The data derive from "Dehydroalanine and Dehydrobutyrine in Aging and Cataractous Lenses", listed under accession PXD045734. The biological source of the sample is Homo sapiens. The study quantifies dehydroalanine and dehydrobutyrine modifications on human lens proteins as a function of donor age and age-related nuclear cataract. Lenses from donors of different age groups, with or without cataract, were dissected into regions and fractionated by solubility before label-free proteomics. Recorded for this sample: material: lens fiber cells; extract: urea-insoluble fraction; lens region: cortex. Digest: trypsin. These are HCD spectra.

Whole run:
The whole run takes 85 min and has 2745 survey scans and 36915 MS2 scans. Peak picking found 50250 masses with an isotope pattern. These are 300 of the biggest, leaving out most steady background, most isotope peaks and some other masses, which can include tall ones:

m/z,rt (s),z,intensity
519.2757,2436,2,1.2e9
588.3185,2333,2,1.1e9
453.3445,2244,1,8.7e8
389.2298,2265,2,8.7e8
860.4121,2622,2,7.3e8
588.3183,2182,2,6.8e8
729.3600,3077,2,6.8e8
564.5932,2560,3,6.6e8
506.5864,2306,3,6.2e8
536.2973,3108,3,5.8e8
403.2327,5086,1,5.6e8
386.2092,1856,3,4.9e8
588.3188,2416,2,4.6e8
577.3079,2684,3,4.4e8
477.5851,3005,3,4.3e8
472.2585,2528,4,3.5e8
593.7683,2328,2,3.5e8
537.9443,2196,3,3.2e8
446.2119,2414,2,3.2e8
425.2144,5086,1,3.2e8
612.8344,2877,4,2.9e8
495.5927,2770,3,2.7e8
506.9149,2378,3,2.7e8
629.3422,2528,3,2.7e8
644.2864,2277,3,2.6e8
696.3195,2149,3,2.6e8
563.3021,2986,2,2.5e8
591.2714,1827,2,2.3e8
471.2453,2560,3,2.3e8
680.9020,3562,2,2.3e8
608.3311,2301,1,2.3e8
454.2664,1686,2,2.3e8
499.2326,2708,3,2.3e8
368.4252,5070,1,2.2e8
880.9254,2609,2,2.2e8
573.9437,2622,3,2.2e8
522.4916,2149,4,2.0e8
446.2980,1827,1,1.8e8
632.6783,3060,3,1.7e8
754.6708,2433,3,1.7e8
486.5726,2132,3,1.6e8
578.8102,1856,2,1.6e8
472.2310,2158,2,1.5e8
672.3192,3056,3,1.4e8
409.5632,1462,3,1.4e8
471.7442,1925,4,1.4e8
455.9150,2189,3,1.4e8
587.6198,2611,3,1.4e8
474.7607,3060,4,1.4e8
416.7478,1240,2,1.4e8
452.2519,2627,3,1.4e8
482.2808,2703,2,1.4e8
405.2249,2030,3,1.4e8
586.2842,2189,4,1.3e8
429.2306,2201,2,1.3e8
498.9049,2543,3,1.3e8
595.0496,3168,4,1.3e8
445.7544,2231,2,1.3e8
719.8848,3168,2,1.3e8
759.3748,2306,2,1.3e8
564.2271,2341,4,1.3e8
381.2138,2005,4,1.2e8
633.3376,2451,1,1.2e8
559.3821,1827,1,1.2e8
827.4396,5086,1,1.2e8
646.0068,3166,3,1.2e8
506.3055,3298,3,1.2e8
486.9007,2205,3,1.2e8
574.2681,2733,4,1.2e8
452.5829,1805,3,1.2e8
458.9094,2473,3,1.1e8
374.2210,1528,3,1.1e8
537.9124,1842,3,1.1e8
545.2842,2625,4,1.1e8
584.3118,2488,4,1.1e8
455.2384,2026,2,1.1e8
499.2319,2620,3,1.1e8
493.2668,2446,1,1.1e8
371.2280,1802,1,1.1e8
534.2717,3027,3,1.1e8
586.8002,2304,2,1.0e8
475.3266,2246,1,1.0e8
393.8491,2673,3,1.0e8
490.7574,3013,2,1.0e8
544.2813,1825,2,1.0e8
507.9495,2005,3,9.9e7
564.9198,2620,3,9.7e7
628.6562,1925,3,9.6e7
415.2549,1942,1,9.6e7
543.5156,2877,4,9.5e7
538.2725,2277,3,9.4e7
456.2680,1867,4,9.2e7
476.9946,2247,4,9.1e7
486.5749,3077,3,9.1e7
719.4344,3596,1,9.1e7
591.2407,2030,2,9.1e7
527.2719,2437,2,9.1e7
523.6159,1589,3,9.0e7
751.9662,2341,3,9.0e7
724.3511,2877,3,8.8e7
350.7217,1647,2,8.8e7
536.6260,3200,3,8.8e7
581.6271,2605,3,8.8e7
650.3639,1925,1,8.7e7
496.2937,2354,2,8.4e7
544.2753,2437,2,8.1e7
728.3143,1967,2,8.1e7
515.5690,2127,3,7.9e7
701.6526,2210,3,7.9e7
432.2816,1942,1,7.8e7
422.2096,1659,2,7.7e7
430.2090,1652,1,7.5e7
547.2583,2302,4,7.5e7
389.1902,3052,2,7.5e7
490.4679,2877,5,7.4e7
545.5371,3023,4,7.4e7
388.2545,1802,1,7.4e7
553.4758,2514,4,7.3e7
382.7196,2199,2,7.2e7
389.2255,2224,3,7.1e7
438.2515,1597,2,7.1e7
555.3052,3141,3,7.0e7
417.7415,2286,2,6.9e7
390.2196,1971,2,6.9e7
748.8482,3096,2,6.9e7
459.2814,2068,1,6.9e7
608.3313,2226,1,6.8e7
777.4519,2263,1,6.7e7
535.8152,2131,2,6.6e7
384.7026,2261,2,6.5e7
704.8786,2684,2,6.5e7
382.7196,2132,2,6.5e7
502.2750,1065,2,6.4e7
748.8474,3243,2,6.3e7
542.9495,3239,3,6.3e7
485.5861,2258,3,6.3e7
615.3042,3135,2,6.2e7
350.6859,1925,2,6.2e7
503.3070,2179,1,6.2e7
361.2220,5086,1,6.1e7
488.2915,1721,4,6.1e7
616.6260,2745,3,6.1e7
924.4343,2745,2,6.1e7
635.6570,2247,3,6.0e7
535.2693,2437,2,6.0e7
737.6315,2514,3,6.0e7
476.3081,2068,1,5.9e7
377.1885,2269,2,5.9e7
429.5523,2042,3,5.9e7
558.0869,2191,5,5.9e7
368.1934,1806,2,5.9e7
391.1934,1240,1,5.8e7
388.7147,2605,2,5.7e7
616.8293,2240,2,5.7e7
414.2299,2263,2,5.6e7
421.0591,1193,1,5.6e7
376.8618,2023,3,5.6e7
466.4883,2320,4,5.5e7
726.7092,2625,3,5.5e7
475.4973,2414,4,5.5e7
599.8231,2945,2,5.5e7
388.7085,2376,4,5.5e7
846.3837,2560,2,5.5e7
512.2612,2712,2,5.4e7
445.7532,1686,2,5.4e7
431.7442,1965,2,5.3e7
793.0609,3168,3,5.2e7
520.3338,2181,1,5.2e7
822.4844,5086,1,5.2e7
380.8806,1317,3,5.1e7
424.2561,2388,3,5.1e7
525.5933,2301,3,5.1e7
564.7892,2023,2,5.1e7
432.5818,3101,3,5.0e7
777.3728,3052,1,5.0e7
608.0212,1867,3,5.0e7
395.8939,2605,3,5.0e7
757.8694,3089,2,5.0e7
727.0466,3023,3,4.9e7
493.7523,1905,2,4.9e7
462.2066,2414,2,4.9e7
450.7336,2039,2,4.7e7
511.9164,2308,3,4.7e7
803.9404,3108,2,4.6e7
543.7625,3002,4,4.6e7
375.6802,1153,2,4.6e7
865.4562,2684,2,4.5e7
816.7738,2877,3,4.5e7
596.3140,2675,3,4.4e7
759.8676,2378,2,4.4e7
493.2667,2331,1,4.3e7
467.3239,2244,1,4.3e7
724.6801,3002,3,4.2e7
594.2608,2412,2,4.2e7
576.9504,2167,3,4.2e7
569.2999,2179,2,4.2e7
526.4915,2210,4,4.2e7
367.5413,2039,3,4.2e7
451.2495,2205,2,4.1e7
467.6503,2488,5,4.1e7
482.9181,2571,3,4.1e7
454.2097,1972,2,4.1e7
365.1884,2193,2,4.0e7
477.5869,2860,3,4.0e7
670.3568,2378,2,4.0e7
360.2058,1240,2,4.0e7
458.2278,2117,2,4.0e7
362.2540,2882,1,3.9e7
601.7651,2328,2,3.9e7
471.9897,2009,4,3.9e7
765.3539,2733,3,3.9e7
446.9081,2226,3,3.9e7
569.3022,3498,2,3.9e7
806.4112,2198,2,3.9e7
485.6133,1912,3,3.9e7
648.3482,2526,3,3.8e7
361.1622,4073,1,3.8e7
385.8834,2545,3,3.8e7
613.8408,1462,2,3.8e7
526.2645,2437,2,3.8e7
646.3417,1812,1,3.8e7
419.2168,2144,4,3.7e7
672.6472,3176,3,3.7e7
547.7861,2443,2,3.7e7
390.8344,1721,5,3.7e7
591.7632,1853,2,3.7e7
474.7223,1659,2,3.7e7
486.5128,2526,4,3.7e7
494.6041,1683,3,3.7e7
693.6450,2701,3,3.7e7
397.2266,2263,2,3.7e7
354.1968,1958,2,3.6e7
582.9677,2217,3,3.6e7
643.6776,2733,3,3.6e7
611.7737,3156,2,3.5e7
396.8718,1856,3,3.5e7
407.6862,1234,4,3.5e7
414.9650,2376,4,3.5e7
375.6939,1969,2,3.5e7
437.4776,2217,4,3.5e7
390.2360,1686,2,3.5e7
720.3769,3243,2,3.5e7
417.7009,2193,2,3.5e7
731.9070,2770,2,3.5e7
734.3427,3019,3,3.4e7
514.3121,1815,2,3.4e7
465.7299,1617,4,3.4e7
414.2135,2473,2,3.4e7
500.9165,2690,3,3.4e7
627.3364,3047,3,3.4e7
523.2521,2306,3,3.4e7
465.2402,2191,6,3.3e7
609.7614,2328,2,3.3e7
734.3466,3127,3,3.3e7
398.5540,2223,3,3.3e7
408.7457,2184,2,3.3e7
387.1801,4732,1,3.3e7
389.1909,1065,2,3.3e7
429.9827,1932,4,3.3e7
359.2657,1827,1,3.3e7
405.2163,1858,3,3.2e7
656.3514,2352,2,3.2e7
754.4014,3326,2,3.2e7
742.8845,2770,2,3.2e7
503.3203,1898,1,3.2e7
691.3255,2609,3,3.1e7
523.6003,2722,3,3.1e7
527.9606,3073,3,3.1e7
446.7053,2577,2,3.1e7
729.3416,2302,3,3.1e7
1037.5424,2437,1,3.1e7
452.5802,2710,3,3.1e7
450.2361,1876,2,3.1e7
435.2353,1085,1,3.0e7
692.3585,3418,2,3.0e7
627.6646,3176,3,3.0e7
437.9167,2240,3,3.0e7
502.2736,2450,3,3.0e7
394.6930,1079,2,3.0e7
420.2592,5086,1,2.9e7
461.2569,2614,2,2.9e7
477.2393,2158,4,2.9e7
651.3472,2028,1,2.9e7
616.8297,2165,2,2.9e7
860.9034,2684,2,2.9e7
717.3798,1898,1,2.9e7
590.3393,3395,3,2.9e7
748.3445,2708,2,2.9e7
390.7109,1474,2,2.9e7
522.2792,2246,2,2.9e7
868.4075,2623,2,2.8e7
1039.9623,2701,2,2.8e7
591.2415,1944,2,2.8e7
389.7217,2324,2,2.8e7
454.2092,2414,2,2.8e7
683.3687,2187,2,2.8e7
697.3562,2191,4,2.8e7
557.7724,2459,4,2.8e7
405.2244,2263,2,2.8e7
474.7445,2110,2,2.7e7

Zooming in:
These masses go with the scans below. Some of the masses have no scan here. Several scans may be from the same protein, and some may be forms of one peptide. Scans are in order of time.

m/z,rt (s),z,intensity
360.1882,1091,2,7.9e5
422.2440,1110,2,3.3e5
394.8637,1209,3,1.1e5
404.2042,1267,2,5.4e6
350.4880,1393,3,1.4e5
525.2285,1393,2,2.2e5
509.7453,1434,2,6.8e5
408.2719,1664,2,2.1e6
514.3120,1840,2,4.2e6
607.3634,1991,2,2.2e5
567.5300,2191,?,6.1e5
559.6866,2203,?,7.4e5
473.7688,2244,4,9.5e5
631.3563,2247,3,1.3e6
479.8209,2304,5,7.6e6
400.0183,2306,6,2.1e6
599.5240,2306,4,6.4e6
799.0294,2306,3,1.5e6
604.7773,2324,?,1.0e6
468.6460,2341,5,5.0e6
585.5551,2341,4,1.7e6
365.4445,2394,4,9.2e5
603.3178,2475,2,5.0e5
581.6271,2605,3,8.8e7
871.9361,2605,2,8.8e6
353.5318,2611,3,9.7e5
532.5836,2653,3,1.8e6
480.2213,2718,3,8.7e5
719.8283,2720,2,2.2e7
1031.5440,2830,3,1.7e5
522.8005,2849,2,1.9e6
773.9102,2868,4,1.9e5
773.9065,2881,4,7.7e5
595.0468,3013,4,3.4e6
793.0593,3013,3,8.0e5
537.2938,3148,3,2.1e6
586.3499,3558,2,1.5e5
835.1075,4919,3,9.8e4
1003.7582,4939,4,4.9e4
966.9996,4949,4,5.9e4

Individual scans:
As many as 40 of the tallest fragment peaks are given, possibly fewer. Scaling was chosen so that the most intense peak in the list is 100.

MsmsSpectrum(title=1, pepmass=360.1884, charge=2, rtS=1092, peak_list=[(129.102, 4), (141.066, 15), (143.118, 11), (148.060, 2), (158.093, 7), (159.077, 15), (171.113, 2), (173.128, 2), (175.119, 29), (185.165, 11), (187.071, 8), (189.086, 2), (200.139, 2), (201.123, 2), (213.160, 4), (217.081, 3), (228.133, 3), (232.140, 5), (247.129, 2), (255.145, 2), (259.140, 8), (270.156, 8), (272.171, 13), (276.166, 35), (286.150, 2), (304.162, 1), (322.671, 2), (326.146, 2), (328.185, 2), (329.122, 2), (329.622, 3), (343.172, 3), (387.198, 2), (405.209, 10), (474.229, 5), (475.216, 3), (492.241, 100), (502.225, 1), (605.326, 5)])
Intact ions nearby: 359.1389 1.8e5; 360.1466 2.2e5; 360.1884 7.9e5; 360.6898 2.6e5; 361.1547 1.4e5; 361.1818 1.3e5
Matches:
  GGISETR, secure, 99%
Identified fragments: internal-GI-CO 143.118 | y1-NH3 158.093 | internal-GI 171.113 | internal-IS-CO 173.128 | y1 175.119 | internal-SE-CO 189.086 | a3 200.139 | internal-IS 201.123 | internal-SE 217.081 | b3 228.133 | y2-NH3 259.140 | y2 276.166 | y6-H2O++ 322.671 | y3-H2O 387.198 | y3 405.209 | y4-H2O 474.229 | y4-NH3 475.216 | y4 492.241 | y5 605.326

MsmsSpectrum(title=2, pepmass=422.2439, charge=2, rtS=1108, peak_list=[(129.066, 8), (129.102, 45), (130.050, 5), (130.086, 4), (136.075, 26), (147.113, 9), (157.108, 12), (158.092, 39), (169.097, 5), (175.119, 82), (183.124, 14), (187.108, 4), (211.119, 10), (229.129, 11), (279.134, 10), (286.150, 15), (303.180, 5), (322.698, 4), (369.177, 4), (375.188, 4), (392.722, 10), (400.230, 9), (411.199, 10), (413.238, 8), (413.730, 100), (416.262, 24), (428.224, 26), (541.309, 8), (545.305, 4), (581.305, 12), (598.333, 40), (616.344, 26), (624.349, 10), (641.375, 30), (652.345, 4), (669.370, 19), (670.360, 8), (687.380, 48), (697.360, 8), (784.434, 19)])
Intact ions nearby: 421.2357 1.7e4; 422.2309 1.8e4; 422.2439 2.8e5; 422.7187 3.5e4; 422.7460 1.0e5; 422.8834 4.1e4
Matches:
  RAAELGAR, secure, 99%
Identified fragments: internal-GA 129.066 | y1-H2O 157.108 | y1-NH3 158.092 | y1 175.119 | b2-NH3 211.119 | y2-NH3 229.129 | y3-NH3 286.150 | y3 303.180 | a4 400.230 | b4-NH3 411.199 | parent-H2O++ 413.238 | parent-NH3++ 413.730 | y4 416.262 | b4 428.224 | b5 541.309 | y5 545.305 | b6-NH3 581.305 | b6 598.333 | y6 616.344 | a7 641.375 | b7-NH3 652.345 | b7 669.370 | y7-NH3 670.360 | y7 687.380

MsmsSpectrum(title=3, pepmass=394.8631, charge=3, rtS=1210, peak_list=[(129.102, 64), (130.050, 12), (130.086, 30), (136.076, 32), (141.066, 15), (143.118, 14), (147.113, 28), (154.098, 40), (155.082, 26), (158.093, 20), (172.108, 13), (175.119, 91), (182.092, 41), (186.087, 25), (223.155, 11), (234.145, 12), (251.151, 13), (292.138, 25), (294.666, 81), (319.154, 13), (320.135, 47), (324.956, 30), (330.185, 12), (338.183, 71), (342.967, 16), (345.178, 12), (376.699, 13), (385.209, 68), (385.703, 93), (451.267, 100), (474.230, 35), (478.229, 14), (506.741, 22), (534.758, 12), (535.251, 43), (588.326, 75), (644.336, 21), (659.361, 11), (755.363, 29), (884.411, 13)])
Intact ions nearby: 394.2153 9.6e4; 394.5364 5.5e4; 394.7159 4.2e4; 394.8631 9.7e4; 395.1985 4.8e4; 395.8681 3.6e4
Matches:
  IGGAQ(deam)N(deam)RSYSK, secure, 98%
Identified fragments: y1-H2O 129.102 | y1-NH3 130.086 | Imm-Y 136.076 | a2 143.118 | y1 147.113 | y2 234.145 | y8+++ 319.154 | y8++ 478.229 | y9++ 506.741 | y10++ 535.251 | y6 755.363 | y7 884.411

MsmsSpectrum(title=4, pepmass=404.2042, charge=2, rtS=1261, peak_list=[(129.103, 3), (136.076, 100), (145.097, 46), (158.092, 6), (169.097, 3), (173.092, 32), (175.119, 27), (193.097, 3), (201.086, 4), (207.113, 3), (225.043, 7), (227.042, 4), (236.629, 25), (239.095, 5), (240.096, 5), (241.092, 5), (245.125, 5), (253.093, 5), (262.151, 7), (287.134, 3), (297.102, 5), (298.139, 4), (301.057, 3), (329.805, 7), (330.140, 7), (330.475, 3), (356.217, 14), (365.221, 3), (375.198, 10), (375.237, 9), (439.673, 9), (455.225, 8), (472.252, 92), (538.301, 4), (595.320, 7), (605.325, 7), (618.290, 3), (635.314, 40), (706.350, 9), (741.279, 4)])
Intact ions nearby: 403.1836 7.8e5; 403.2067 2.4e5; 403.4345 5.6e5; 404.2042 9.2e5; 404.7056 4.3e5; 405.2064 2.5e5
Matches:
  TAYPAER, secure, 99%
Identified fragments: Imm-Y 136.076 | a2 145.097 | y1-NH3 158.092 | internal-PA 169.097 | b2 173.092 | y1 175.119 | internal-AE 201.086 | y4++ 236.629 | y2-NH3 287.134 | internal-PAE 298.139 | y3 375.198 | y4-NH3 455.225 | y4 472.252 | y5-NH3 618.290 | y5 635.314 | y6 706.350

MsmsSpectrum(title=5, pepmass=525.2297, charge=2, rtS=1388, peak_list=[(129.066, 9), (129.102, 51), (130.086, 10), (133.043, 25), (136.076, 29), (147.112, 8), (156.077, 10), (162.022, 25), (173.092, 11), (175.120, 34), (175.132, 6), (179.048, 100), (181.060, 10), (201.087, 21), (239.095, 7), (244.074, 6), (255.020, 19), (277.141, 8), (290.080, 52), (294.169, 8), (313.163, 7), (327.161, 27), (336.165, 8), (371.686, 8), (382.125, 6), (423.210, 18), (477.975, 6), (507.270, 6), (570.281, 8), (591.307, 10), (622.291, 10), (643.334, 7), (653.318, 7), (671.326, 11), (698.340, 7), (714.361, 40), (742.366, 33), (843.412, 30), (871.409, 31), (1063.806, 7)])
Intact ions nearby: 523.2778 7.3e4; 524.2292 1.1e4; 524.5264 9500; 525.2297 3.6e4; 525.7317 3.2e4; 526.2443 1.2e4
Matches:
  RHEFTAEC(cam), secure, 99%
Identified fragments: Imm-C(cam) 133.043 | internal-TA 173.092 | y1 179.048 | internal-AE 201.087 | b2-NH3 277.141 | y2-H2O 290.080 | b2 294.169 | b5-H2O++ 327.161 | b5++ 336.165 | b6++ 371.686 | b3 423.210 | b4 570.281 | a5 643.334 | b5-H2O 653.318 | b5 671.326 | b6 742.366 | a7 843.412 | b7 871.409

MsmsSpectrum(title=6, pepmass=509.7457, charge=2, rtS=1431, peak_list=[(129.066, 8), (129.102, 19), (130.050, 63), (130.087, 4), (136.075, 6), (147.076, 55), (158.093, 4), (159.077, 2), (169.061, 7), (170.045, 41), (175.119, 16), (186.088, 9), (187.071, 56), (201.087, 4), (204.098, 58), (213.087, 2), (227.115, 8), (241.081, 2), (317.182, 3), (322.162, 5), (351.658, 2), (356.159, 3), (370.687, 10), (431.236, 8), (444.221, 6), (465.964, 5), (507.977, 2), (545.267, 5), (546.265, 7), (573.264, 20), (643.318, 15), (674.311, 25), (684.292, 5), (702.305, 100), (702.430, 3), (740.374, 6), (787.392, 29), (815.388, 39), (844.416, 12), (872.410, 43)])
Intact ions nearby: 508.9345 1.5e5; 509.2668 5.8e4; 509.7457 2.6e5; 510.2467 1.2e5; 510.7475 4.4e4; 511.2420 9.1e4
Matches:
  SREAEELGQ, secure, 99%
Identified fragments: y1-H2O 129.066 | y1-NH3 130.050 | y1 147.076 | y2-H2O 186.088 | y2-NH3 187.071 | internal-EA 201.087 | y2 204.098 | b2-NH3 227.115 | y3 317.182 | b6++ 351.658 | b3-NH3 356.159 | b4 444.221 | a5 545.267 | b5 573.264 | a6 674.311 | b6-H2O 684.292 | b6 702.305 | a7 787.392 | b7 815.388 | a8 844.416 | b8 872.410

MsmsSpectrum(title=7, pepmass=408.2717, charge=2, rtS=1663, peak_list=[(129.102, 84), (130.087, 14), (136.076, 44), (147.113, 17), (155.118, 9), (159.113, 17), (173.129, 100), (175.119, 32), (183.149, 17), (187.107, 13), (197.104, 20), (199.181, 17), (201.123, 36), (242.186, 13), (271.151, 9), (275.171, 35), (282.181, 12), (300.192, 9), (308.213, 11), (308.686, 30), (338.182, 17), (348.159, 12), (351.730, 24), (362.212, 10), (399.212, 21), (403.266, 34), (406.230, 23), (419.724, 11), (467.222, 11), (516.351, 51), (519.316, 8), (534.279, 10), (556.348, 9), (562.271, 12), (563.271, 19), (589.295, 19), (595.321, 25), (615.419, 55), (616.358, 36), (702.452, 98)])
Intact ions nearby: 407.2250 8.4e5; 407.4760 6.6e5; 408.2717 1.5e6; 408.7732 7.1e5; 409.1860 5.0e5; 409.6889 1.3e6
Matches:
  LSVLKGAK, secure, 99%
Identified fragments: y1-H2O 129.102 | y1-NH3 130.087 | y1 147.113 | internal-SV-CO 159.113 | a2 173.129 | internal-SV 187.107 | b2 201.123 | internal-LK 242.186 | y3 275.171 | b3-H2O 282.181 | b3 300.192 | y6++ 308.213 | y7++ 351.730 | y4 403.266 | y5 516.351 | y6 615.419 | y7 702.452

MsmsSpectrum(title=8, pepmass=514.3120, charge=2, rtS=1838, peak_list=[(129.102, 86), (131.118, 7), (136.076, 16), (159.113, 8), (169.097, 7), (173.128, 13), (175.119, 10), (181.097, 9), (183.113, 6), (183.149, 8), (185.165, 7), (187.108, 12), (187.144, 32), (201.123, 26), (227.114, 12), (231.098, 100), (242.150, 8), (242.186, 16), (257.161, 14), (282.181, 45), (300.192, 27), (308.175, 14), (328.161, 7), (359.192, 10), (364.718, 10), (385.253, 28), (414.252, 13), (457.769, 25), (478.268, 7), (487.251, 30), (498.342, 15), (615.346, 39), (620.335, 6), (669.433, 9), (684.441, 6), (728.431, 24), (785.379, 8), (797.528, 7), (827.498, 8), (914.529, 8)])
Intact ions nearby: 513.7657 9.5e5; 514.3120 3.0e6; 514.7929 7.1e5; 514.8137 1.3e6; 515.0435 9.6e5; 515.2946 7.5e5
Relative to scan 7, this peptide measures about 212.08 Da heavier. Recurring here: that scan's b2 and b3. Moved by the same mass: that scan's y1 to 359.192 (y3 here), y3 to 487.251 (y5 here), y4 to 615.346 (y6 here), y5 to 728.431 (y7 here), y6 to 827.498 (y8 here).
Matches:
  LSVLKGAKPD, secure, 99%
Identified fragments: internal-SV-CO 159.113 | internal-SV-H2O 169.097 | a2 173.128 | b2-H2O 183.113 | internal-SV 187.108 | b2 201.123 | y2 231.098 | internal-LK 242.186 | internal-KGA 257.161 | b3-H2O 282.181 | b3 300.192 | y6++ 308.175 | y3 359.192 | y7++ 364.718 | internal-KGAK 385.253 | y8++ 414.252 | y9++ 457.769 | y5 487.251 | y6 615.346 | b7 669.433 | y7 728.431 | b8 797.528 | y8 827.498 | y9 914.529

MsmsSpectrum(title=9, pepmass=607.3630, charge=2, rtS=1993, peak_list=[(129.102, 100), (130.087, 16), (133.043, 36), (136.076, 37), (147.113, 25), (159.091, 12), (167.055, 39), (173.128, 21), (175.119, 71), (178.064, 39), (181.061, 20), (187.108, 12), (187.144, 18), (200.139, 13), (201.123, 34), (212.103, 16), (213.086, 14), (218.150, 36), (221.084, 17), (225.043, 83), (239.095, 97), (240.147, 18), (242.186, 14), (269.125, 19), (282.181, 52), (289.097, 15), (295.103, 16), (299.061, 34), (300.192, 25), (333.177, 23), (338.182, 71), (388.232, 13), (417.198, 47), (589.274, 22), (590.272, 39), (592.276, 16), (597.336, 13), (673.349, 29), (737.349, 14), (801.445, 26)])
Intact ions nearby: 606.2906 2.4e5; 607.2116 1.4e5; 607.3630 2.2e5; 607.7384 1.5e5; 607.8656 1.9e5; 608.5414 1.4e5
Compared with scan 8, the neutral mass is about 186.10 Da heavier. The peaks in common include scan 8's b2 and b3. Shifted by that mass: that scan's y2 to 417.198 (y4 here), y5 to 673.349 (y7 here), y6 to 801.445 (y8 here).
Matches:
  LSVLKGAKPDVS, favoured, 75%
Identified fragments: a2 173.128 | y2-H2O 187.108 | b2 201.123 | b3-H2O 282.181 | b3 300.192 | y4 417.198 | y7 673.349 | y8 801.445

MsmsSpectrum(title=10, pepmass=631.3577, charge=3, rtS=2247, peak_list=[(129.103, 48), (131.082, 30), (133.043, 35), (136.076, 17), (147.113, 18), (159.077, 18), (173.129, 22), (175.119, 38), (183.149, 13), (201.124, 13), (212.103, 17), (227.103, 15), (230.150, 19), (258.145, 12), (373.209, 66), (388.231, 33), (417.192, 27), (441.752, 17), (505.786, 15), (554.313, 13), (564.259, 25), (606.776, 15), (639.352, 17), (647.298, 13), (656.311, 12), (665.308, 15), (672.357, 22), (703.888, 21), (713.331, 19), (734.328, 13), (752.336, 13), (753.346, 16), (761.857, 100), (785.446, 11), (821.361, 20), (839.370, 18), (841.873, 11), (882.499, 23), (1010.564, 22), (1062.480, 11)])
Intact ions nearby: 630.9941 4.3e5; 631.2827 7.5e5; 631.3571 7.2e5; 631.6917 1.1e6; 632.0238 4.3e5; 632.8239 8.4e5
Matches:
  SALKRPVEQ(deam)PLGEIPEK, probable, 90%
Identified fragments: y1-H2O 129.103 | a2 131.082 | y1 147.113 | b2 159.077 | y2-H2O 258.145 | y3 373.209 | y8++ 441.752 | b9++ 505.786 | b10++ 554.313 | y6 672.357 | b13++ 703.888 | y7 785.446 | y8 882.499 | b9 1010.564

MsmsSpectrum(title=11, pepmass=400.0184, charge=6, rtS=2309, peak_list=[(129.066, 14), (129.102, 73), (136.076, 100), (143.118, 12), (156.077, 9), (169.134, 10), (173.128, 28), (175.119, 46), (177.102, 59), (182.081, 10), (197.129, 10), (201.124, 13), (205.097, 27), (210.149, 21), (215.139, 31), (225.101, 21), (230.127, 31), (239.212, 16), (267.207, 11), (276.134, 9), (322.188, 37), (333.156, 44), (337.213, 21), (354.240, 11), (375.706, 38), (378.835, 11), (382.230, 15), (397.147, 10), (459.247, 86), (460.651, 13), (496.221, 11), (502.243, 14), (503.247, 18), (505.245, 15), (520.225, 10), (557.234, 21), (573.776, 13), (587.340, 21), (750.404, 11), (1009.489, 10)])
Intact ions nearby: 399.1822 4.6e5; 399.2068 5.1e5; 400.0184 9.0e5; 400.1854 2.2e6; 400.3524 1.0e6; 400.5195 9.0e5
Matches:
  GFQYVLEC(cam)DHHSGDYKHFR, secure, 99%
Identified fragments: Imm-Y 136.076 | y1 175.119 | a2 177.102 | b2 205.097 | y3++ 230.127 | internal-FQ 276.134 | y2 322.188 | b3 333.156 | y5++ 375.706 | internal-HSGD 397.147 | y3 459.247 | b4 496.221 | y8++ 505.245 | y12+++ 520.225 | y9++ 573.776 | y4 587.340 | y5 750.404 | y8 1009.489

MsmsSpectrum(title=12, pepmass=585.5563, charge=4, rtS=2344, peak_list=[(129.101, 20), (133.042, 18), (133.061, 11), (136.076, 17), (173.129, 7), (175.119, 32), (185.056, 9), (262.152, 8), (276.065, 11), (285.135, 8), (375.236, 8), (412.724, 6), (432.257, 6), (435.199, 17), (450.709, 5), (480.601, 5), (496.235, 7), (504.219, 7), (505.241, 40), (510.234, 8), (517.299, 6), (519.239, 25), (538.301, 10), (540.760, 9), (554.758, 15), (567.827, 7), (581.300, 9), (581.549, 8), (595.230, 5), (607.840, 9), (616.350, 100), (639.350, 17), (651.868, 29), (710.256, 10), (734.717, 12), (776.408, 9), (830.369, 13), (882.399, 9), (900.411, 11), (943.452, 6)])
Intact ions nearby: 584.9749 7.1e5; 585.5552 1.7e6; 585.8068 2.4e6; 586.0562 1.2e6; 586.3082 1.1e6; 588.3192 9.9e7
Matches:
  HFREWGSHAPTFQVQSIRR, probable, 90%
Identified fragments: y1 175.119 | b2 285.135 | b7++ 450.709 | y12+++ 480.601 | b8-H2O++ 510.234 | y8++ 517.299 | b8++ 519.239 | b9++ 554.758 | y9++ 567.827 | parent-NH3++++ 581.300 | parent-NH3++++ isotope 581.549 | y10-NH3++ 607.840 | y10++ 616.350 | y11++ 651.868 | y18+++ 734.717 | b7-H2O 882.399 | b7 900.411

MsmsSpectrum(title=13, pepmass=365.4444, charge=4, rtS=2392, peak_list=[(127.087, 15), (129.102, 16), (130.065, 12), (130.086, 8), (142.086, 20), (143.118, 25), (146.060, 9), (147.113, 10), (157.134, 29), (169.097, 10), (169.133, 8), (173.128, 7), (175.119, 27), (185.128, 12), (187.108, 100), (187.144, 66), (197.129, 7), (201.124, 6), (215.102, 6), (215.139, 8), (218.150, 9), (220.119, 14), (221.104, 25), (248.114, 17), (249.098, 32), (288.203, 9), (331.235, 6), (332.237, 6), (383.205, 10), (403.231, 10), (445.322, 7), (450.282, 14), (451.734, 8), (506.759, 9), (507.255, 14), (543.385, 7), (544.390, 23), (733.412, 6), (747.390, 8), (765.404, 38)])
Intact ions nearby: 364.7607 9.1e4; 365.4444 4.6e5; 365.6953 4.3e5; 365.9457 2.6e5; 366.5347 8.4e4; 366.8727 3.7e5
Matches: unassigned

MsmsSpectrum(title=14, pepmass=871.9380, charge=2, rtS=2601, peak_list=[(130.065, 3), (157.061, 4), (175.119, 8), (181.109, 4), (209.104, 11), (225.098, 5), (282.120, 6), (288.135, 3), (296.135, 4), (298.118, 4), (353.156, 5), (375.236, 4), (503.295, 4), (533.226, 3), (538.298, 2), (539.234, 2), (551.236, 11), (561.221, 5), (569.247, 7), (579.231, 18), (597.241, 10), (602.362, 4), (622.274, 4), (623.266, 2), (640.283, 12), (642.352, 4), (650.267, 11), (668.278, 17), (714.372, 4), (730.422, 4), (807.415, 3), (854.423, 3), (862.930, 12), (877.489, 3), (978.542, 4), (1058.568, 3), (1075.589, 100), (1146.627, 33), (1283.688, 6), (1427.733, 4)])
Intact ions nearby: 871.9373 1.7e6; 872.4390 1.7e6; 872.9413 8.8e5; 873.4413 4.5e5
Matches:
  EWGSHAPTFQVQSIR, secure, 99%
Identified fragments: y1 175.119 | internal-HA-CO 181.109 | internal-HA 209.104 | internal-SH 225.098 | internal-GSH 282.120 | a2 288.135 | internal-SHA 296.135 | b2-H2O 298.118 | internal-GSHA 353.156 | y3 375.236 | y4 503.295 | y9++ 538.298 | a5 569.247 | b5-H2O 579.231 | b5 597.241 | y5 602.362 | a6 640.283 | y11++ 642.352 | b6-H2O 650.267 | b6 668.278 | y13++ 714.372 | y6 730.422 | y14++ 807.415 | parent-H2O++ 862.930 | y7 877.489 | y8 978.542 | y9-NH3 1058.568 | y9 1075.589 | y10 1146.627 | y11 1283.688 | y13 1427.733

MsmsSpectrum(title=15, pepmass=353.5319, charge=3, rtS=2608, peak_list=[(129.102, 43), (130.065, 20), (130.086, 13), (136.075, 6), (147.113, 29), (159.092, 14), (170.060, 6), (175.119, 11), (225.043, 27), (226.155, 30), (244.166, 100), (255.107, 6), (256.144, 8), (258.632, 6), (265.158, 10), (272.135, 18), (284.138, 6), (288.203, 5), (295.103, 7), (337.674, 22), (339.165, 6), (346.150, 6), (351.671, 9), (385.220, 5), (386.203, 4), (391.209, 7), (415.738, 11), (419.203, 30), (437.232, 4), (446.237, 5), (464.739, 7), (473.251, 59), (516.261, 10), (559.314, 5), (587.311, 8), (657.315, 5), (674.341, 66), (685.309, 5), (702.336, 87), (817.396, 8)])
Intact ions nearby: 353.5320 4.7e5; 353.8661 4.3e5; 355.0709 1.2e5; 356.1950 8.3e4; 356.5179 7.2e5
Matches:
  IN(deam)RFPWPK, secure, 99%
Identified fragments: y1-H2O 129.102 | y1-NH3 130.086 | y1 147.113 | Imm-W 159.092 | y2-H2O 226.155 | y2 244.166 | b3 385.220 | y6++ 415.738 | internal-N(deam)RF 419.203 | y7-NH3++ 464.739 | y7++ 473.251 | internal-RFPW 587.311

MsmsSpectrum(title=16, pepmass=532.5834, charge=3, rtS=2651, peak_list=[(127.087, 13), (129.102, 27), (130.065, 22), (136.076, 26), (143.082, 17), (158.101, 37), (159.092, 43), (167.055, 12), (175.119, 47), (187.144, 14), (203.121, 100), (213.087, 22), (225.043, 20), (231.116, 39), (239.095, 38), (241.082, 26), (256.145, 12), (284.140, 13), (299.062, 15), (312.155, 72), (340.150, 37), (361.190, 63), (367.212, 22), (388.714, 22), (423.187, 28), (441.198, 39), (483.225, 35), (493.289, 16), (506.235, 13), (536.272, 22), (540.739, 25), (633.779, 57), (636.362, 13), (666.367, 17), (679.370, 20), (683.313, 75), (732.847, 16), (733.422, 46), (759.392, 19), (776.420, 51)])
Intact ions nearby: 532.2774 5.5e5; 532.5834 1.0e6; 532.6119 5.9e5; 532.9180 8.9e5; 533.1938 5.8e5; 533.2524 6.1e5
Matches:
  MVVWDEDGFQ(deam)GRR, probable, 95%
Identified fragments: Imm-W 159.092 | y1 175.119 | a2 203.121 | b2 231.116 | y6++ 361.190 | y8++ 483.225 | y9++ 540.739 | y10++ 633.779 | y11++ 683.313 | y12++ 732.847

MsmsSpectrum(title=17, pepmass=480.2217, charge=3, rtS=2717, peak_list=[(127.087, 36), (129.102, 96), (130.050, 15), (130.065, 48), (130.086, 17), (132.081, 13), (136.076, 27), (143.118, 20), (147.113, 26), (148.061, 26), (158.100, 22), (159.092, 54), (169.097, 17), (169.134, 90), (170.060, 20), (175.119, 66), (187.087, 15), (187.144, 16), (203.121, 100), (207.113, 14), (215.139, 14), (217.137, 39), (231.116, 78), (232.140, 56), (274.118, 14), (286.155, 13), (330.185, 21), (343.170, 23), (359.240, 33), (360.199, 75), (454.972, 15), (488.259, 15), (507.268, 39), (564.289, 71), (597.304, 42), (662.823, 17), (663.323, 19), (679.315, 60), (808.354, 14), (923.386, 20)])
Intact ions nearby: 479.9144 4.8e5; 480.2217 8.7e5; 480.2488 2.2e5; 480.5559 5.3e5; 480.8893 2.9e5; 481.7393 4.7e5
Matches:
  MVVWDEDGFQGR, secure, 99%
Identified fragments: Imm-W 159.092 | y1 175.119 | a2 203.121 | b2 231.116 | y2 232.140 | internal-VW 286.155 | b3 330.185 | y3-NH3 343.170 | y3 360.199 | y4 507.268 | y5 564.289 | y6 679.315 | y7 808.354 | y8 923.386

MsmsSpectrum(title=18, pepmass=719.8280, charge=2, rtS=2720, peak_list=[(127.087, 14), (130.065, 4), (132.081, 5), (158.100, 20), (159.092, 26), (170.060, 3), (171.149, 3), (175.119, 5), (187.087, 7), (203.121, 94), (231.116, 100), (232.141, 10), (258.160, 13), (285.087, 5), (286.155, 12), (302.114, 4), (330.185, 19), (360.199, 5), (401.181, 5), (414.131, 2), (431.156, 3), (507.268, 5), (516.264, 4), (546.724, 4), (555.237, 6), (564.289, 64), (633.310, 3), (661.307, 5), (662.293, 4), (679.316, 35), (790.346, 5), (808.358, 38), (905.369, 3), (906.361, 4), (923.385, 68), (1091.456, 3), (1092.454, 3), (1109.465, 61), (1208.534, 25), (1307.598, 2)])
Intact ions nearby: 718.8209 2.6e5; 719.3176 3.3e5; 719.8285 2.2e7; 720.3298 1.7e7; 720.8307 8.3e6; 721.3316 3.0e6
The same neutral mass as scan 17, in a different charge state and at about the same time. Recurring here: scan 17's y1, y2, y3, y4, y5, y6, y7 and y8.
Matches:
  MVVWDEDGFQGR, secure, 99%
Identified fragments: Imm-W 159.092 | y1 175.119 | a2 203.121 | b2 231.116 | y2 232.141 | internal-VW-CO 258.160 | internal-VW 286.155 | internal-WD 302.114 | b3 330.185 | y3 360.199 | internal-VWD 401.181 | internal-WDE 431.156 | y4 507.268 | b4 516.264 | y9-NH3++ 546.724 | y9++ 555.237 | y5 564.289 | y6-H2O 661.307 | y6-NH3 662.293 | y6 679.316 | y7-H2O 790.346 | y7 808.358 | y8-H2O 905.369 | y8-NH3 906.361 | y8 923.385 | y9-H2O 1091.456 | y9-H2O isotope 1092.454 | y9 1109.465 | y10 1208.534 | y11 1307.598

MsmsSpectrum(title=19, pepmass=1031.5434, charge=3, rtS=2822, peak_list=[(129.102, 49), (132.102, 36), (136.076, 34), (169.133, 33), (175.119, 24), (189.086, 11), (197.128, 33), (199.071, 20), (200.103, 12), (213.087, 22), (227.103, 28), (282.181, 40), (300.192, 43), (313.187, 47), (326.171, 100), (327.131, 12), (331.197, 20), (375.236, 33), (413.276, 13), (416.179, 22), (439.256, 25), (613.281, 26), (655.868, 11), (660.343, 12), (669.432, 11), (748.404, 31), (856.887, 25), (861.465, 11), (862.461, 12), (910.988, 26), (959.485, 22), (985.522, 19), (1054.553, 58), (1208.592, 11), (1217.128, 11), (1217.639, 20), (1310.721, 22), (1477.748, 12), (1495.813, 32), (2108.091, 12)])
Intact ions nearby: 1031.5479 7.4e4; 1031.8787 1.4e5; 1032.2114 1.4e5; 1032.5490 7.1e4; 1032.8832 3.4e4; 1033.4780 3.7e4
Matches:
  LSVLKGAKPDVSN(deam)GQPEVTGEPVELN(deam)TQAL, favoured, 80%
Identified fragments: y1 132.102 | b3-H2O 282.181 | b3 300.192 | y3-H2O 313.187 | internal-PEV 326.171 | y3 331.197 | b4 413.276 | internal-N(deam)TQA 416.179 | internal-PVEL 439.256 | internal-PEVTGE 613.281 | b13++ 655.868 | b7 669.432 | b15++ 748.404 | b17++ 861.465 | b18++ 910.988 | y9 985.522 | b21++ 1054.553 | b24++ 1217.128 | b24++ isotope 1217.639 | b13 1310.721 | b15 1495.813 | b21 2108.091

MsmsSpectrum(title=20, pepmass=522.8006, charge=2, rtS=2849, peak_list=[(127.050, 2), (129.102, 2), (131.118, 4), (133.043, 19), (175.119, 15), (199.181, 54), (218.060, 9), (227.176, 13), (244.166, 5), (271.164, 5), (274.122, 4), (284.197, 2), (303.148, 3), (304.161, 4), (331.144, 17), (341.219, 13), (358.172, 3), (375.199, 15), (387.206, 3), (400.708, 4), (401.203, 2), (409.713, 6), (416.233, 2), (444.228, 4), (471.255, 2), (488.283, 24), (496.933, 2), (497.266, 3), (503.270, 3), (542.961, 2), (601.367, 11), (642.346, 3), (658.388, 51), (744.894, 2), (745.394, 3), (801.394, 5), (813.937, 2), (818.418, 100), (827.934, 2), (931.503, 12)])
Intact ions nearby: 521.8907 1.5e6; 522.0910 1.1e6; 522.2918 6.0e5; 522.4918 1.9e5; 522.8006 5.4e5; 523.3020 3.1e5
Matches:
  LLC(cam)GLLAER, secure, 99%
Identified fragments: Imm-C(cam) 133.043 | y1 175.119 | a2 199.181 | internal-C(cam)G 218.060 | b2 227.176 | internal-LC(cam) 274.122 | internal-GLL 284.197 | y2 304.161 | internal-LC(cam)G 331.144 | y3-NH3 358.172 | y3 375.199 | b3 387.206 | y7-H2O++ 400.708 | y7-NH3++ 401.203 | y7++ 409.713 | a4 416.233 | b4 444.228 | y4-NH3 471.255 | y4 488.283 | y5 601.367 | y6 658.388 | y7-NH3 801.394 | y7 818.418 | y8 931.503

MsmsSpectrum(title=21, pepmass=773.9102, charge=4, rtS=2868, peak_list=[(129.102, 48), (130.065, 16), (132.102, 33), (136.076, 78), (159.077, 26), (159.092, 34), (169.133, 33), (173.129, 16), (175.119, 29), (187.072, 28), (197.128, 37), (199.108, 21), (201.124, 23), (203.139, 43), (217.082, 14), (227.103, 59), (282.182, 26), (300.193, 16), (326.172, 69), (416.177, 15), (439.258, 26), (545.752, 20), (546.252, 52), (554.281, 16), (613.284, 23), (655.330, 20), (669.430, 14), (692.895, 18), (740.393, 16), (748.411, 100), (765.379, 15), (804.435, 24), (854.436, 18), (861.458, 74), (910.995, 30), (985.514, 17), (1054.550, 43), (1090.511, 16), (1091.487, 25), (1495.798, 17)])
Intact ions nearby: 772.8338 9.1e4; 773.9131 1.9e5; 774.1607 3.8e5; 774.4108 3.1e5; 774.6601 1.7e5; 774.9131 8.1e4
Matches:
  LSVLKGAKPDVSN(deam)GQPEVTGEPVELNTQ(deam)AL, outside chance, 30%
  LSVLKGAKPDVSN(deam)GQPEVTGEPVELN(deam)TQAL, outside chance, 30%
  LSVLKGAKPDVSN(deam)GQPEVTGEPVELNTQAL as its M+1 isotope, outside chance, 15%
Identified fragments (best match): y1 132.102 | a2 173.129 | b2 201.124 | y2 203.139 | b3-H2O 282.182 | b3 300.193 | internal-PEV 326.172 | internal-NTQ(deam)A 416.177 | internal-PVEL 439.258 | internal-PEVTGE 613.284 | b7 669.430 | b15++ 748.411 | b17++ 861.458 | b18++ 910.995 | y9 985.514 | b21++ 1054.550 | b15 1495.798

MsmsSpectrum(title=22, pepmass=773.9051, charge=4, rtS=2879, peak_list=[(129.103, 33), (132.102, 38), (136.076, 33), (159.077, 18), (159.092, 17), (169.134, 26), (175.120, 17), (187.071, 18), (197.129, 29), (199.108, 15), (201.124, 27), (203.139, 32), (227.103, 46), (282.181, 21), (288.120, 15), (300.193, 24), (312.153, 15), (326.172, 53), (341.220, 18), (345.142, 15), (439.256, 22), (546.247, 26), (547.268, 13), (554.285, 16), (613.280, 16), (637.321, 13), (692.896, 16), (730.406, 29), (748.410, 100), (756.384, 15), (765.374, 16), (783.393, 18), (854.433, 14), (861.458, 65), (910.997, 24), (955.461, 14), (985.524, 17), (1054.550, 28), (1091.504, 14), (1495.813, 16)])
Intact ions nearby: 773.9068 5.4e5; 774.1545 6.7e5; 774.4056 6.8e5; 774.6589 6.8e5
Matches:
  LSVLKGAKPDVSN(deam)GQPEVTGEPVELNTQ(deam)AL, uncertain, 40%
  LSVLKGAKPDVSN(deam)GQPEVTGEPVELN(deam)TQAL, outside chance, 35%
  LSVLKGAKPDVSNGQ(deam)PEVTGEPVELNTQ(deam)AL, outside chance, 5%
  LSVLKGAKPDVSNGQ(deam)PEVTGEPVELN(deam)TQAL, outside chance, 5%
Identified fragments (best match): y1 132.102 | internal-TG 159.077 | internal-PV-CO 169.134 | internal-GE 187.071 | internal-PV 197.129 | internal-PE-CO 199.108 | b2 201.124 | y2 203.139 | internal-PE 227.103 | b3-H2O 282.181 | internal-TGE 288.120 | b3 300.193 | internal-PDV 312.153 | internal-PEV 326.172 | internal-NTQ(deam) 345.142 | internal-PVEL 439.256 | y5 547.268 | internal-PEVTGE 613.280 | b15++ 748.410 | b17++ 861.458 | b18++ 910.997 | y9 985.524 | b21++ 1054.550 | b15 1495.813

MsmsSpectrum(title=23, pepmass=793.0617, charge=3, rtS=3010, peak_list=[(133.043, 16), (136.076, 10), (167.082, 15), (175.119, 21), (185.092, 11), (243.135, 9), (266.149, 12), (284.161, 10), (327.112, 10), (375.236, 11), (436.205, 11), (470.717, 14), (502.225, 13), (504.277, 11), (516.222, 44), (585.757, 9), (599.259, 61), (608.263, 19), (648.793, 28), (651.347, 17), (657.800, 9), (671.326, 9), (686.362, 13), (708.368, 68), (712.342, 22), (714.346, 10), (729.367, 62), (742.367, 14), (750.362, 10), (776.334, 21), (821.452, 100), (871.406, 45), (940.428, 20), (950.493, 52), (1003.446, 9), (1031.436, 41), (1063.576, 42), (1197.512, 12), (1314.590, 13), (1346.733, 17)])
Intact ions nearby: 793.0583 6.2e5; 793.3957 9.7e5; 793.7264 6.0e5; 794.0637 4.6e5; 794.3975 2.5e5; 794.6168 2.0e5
Against scan 5, this peptide measures about 1327.72 Da heavier. Recurring here: scan 5's b5, b6 and b7.
Matches:
  RHEFTAEC(cam)PSVLELGFETVR, secure, 99%
Identified fragments: Imm-C(cam) 133.043 | internal-PS-H2O 167.082 | y1 175.119 | internal-PS 185.092 | internal-LE 243.135 | internal-PSV-H2O 266.149 | internal-PSV 284.161 | y3 375.236 | b7++ 436.205 | y4 504.277 | b8++ 516.222 | b10-H2O++ 599.259 | b10++ 608.263 | b11-H2O++ 648.793 | y5 651.347 | b11++ 657.800 | b5 671.326 | y6 708.368 | b12++ 714.346 | b6 742.367 | y7 821.452 | b7 871.406 | y8 950.493 | a8 1003.446 | b8 1031.436 | y9 1063.576 | b10-H2O 1197.512 | b11 1314.590 | y12 1346.733

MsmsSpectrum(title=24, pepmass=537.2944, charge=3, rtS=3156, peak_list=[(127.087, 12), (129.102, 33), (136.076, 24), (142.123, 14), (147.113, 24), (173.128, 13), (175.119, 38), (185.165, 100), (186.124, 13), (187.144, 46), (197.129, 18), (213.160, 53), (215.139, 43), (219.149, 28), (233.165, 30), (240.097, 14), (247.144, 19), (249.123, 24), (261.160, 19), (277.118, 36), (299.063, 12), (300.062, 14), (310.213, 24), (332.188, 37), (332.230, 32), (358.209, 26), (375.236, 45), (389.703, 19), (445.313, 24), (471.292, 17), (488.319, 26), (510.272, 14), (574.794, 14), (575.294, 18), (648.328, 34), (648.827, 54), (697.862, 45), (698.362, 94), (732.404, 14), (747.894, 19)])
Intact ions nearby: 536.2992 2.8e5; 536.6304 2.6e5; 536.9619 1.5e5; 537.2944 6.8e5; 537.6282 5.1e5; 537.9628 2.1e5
Matches:
  LTIFEQENFLGK(carb)K, uncertain, 40%
Identified fragments: y1-H2O 129.102 | y1 147.113 | a2 187.144 | b2-H2O 197.129 | b2 215.139 | b3-H2O 310.213 | y3-NH3 358.209 | y3 375.236 | y4-NH3 471.292 | y4 488.319 | y11++ 698.362

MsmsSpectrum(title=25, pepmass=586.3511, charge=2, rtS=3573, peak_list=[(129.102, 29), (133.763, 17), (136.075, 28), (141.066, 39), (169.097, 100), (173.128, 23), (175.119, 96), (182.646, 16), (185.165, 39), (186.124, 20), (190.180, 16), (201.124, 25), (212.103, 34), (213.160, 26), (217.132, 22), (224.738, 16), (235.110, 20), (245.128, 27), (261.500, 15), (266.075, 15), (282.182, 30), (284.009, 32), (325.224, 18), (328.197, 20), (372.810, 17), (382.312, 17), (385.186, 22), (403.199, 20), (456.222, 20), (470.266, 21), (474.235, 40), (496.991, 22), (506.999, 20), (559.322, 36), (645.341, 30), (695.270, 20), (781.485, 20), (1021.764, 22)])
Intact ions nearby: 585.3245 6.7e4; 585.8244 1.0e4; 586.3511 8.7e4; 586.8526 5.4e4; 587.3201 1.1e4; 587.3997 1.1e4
Matches: no peptide assigned

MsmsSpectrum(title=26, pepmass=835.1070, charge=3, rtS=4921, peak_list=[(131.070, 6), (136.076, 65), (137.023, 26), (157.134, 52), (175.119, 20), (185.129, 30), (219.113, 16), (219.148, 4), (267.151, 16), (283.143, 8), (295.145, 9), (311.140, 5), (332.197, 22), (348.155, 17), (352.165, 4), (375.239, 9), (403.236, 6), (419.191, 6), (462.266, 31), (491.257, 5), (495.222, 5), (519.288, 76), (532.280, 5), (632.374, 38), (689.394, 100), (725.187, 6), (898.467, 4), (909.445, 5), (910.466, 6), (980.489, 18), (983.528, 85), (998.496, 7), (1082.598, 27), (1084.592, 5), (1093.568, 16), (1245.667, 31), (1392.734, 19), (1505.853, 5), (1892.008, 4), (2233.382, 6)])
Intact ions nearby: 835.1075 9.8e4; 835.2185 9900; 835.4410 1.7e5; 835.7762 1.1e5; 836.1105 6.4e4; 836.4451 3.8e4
Matches:
  AIFAEFFATLFYVFFGLGSSLR, secure, 99%
Identified fragments: Imm-Y 136.076 | a2 157.134 | y1 175.119 | b2 185.129 | internal-FA 219.113 | internal-FF-CO 267.151 | internal-FY-CO 283.143 | internal-FF 295.145 | internal-FY 311.140 | b3 332.197 | internal-FAE 348.155 | internal-FFG 352.165 | y3 375.239 | b4 403.236 | y4 462.266 | internal-FAEF 495.222 | y5 519.288 | b5 532.280 | y6 632.374 | y7 689.394 | b9-H2O 980.489 | y9 983.528 | b9 998.496 | y10 1082.598 | b10-H2O 1093.568 | y11 1245.667 | y12 1392.734

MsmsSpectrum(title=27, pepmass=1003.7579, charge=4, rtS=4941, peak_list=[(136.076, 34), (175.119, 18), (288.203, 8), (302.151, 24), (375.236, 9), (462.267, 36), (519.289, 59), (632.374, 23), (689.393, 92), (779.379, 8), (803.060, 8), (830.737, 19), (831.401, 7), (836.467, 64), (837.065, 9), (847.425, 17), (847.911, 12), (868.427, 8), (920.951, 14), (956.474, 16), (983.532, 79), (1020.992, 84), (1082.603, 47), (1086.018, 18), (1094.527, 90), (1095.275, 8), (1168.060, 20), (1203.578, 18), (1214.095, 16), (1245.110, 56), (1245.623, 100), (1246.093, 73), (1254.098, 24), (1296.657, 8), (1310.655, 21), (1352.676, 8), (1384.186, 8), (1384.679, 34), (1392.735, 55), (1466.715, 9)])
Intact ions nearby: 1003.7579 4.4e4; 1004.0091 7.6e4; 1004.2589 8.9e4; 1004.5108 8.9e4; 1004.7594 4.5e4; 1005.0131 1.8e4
Matches: not identified

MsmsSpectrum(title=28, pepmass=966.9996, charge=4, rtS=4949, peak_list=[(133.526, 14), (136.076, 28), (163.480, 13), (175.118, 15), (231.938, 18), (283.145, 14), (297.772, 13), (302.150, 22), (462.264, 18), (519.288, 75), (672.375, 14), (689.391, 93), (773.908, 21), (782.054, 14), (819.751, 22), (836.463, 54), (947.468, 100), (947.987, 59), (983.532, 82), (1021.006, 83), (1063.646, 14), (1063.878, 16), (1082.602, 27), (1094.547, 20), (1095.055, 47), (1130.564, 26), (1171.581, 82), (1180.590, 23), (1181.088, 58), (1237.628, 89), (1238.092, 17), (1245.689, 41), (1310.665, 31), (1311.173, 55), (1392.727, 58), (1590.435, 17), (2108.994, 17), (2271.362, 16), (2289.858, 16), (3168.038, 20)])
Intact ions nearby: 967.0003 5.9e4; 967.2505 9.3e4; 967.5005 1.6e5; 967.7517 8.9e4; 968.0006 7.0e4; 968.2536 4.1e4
Matches: no reliable match

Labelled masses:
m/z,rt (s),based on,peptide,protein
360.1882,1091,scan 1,GGISETR,EPB41 (or a close relative)
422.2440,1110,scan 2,RAAELGAR,GSR
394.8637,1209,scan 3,IGGAQ(deam)N(deam)RSYSK,MIF
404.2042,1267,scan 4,TAYPAER,CRYBA4
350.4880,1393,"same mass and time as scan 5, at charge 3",RHEFTAEC(cam),CRYBA4
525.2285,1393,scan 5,RHEFTAEC(cam),CRYBA4
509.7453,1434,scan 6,SREAEELGQ,GJA8
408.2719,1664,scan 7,LSVLKGAK,MIP
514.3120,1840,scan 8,LSVLKGAKPD,MIP
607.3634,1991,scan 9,LSVLKGAKPDVS (uncertain),"MIP, if the peptide is right"
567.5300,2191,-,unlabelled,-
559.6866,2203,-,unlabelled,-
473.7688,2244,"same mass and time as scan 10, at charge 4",SALKRPVEQ(deam)PLGEIPEK,GJA8
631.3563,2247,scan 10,SALKRPVEQ(deam)PLGEIPEK,GJA8
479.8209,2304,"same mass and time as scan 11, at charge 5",GFQYVLEC(cam)DHHSGDYKHFR,CRYBA4
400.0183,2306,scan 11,GFQYVLEC(cam)DHHSGDYKHFR,CRYBA4
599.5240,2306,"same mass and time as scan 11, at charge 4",GFQYVLEC(cam)DHHSGDYKHFR,CRYBA4
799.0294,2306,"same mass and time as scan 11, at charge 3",GFQYVLEC(cam)DHHSGDYKHFR,CRYBA4
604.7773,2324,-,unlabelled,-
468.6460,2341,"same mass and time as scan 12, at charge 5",HFREWGSHAPTFQVQSIRR,CRYBA4
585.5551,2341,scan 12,HFREWGSHAPTFQVQSIRR,CRYBA4
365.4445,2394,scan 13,unlabelled,-
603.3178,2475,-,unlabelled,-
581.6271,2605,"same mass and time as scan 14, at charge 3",EWGSHAPTFQVQSIR,CRYBA4
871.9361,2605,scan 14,EWGSHAPTFQVQSIR,CRYBA4
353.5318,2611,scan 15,IN(deam)RFPWPK,EPB41
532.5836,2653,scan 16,MVVWDEDGFQ(deam)GRR,CRYBA4
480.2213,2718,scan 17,MVVWDEDGFQGR,CRYBA4
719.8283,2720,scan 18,MVVWDEDGFQGR,CRYBA4
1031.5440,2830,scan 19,LSVLKGAKPDVSN(deam)GQPEVTGEPVELN(deam)TQAL (uncertain),"MIP, if the peptide is right"
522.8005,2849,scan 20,LLC(cam)GLLAER,MIF
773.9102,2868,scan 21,LSVLKGAKPDVSN(deam)GQPEVTGEPVELNTQ(deam)AL (only a guess),"MIP, if the peptide is right"
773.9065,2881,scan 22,LSVLKGAKPDVSN(deam)GQPEVTGEPVELNTQ(deam)AL (site uncertain),MIP
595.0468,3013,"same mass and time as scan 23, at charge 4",RHEFTAEC(cam)PSVLELGFETVR,CRYBA4
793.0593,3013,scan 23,RHEFTAEC(cam)PSVLELGFETVR,CRYBA4
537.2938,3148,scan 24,LTIFEQENFLGK(carb)K (only a guess),"CRYBA4, if the peptide is right"
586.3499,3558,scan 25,unlabelled,-
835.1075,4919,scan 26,AIFAEFFATLFYVFFGLGSSLR,MIP
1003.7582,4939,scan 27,unlabelled,-
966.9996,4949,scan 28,unlabelled,-

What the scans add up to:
- Scans 1 and 15: 2 peptides of Protein 4.1 (EPB41, P11171). These scans cover residues 429-436 and 809-815 of its 864 residues. 1 of the peptides could also come from a close relative.
- Scans 3 and 20: 2 peptides of Macrophage migration inhibitory factor (MIF, P14174). These scans cover residues 68-87 of its 115 residues.
- Scans 4, 5, 11, 12, 14, 16, 17, 18 and 23: 8 peptides of Beta-crystallin A4 (CRYBA4, P53673). These scans cover residues 14-45, 84-90 and 159-193 of its 196 residues. Scan 24 may belong here too.
- Scans 6 and 10: 2 peptides of Gap junction alpha-8 protein (GJA8, P48165). These scans cover residues 108-116 and 234-250 of its 433 residues.
- Scans 7, 8, 22 and 26: 4 peptides of Lens fiber major intrinsic protein (MIP, P30301). These scans cover residues 12-33 and 234-263 of its 263 residues. Scans 9, 19 and 21 may belong here too.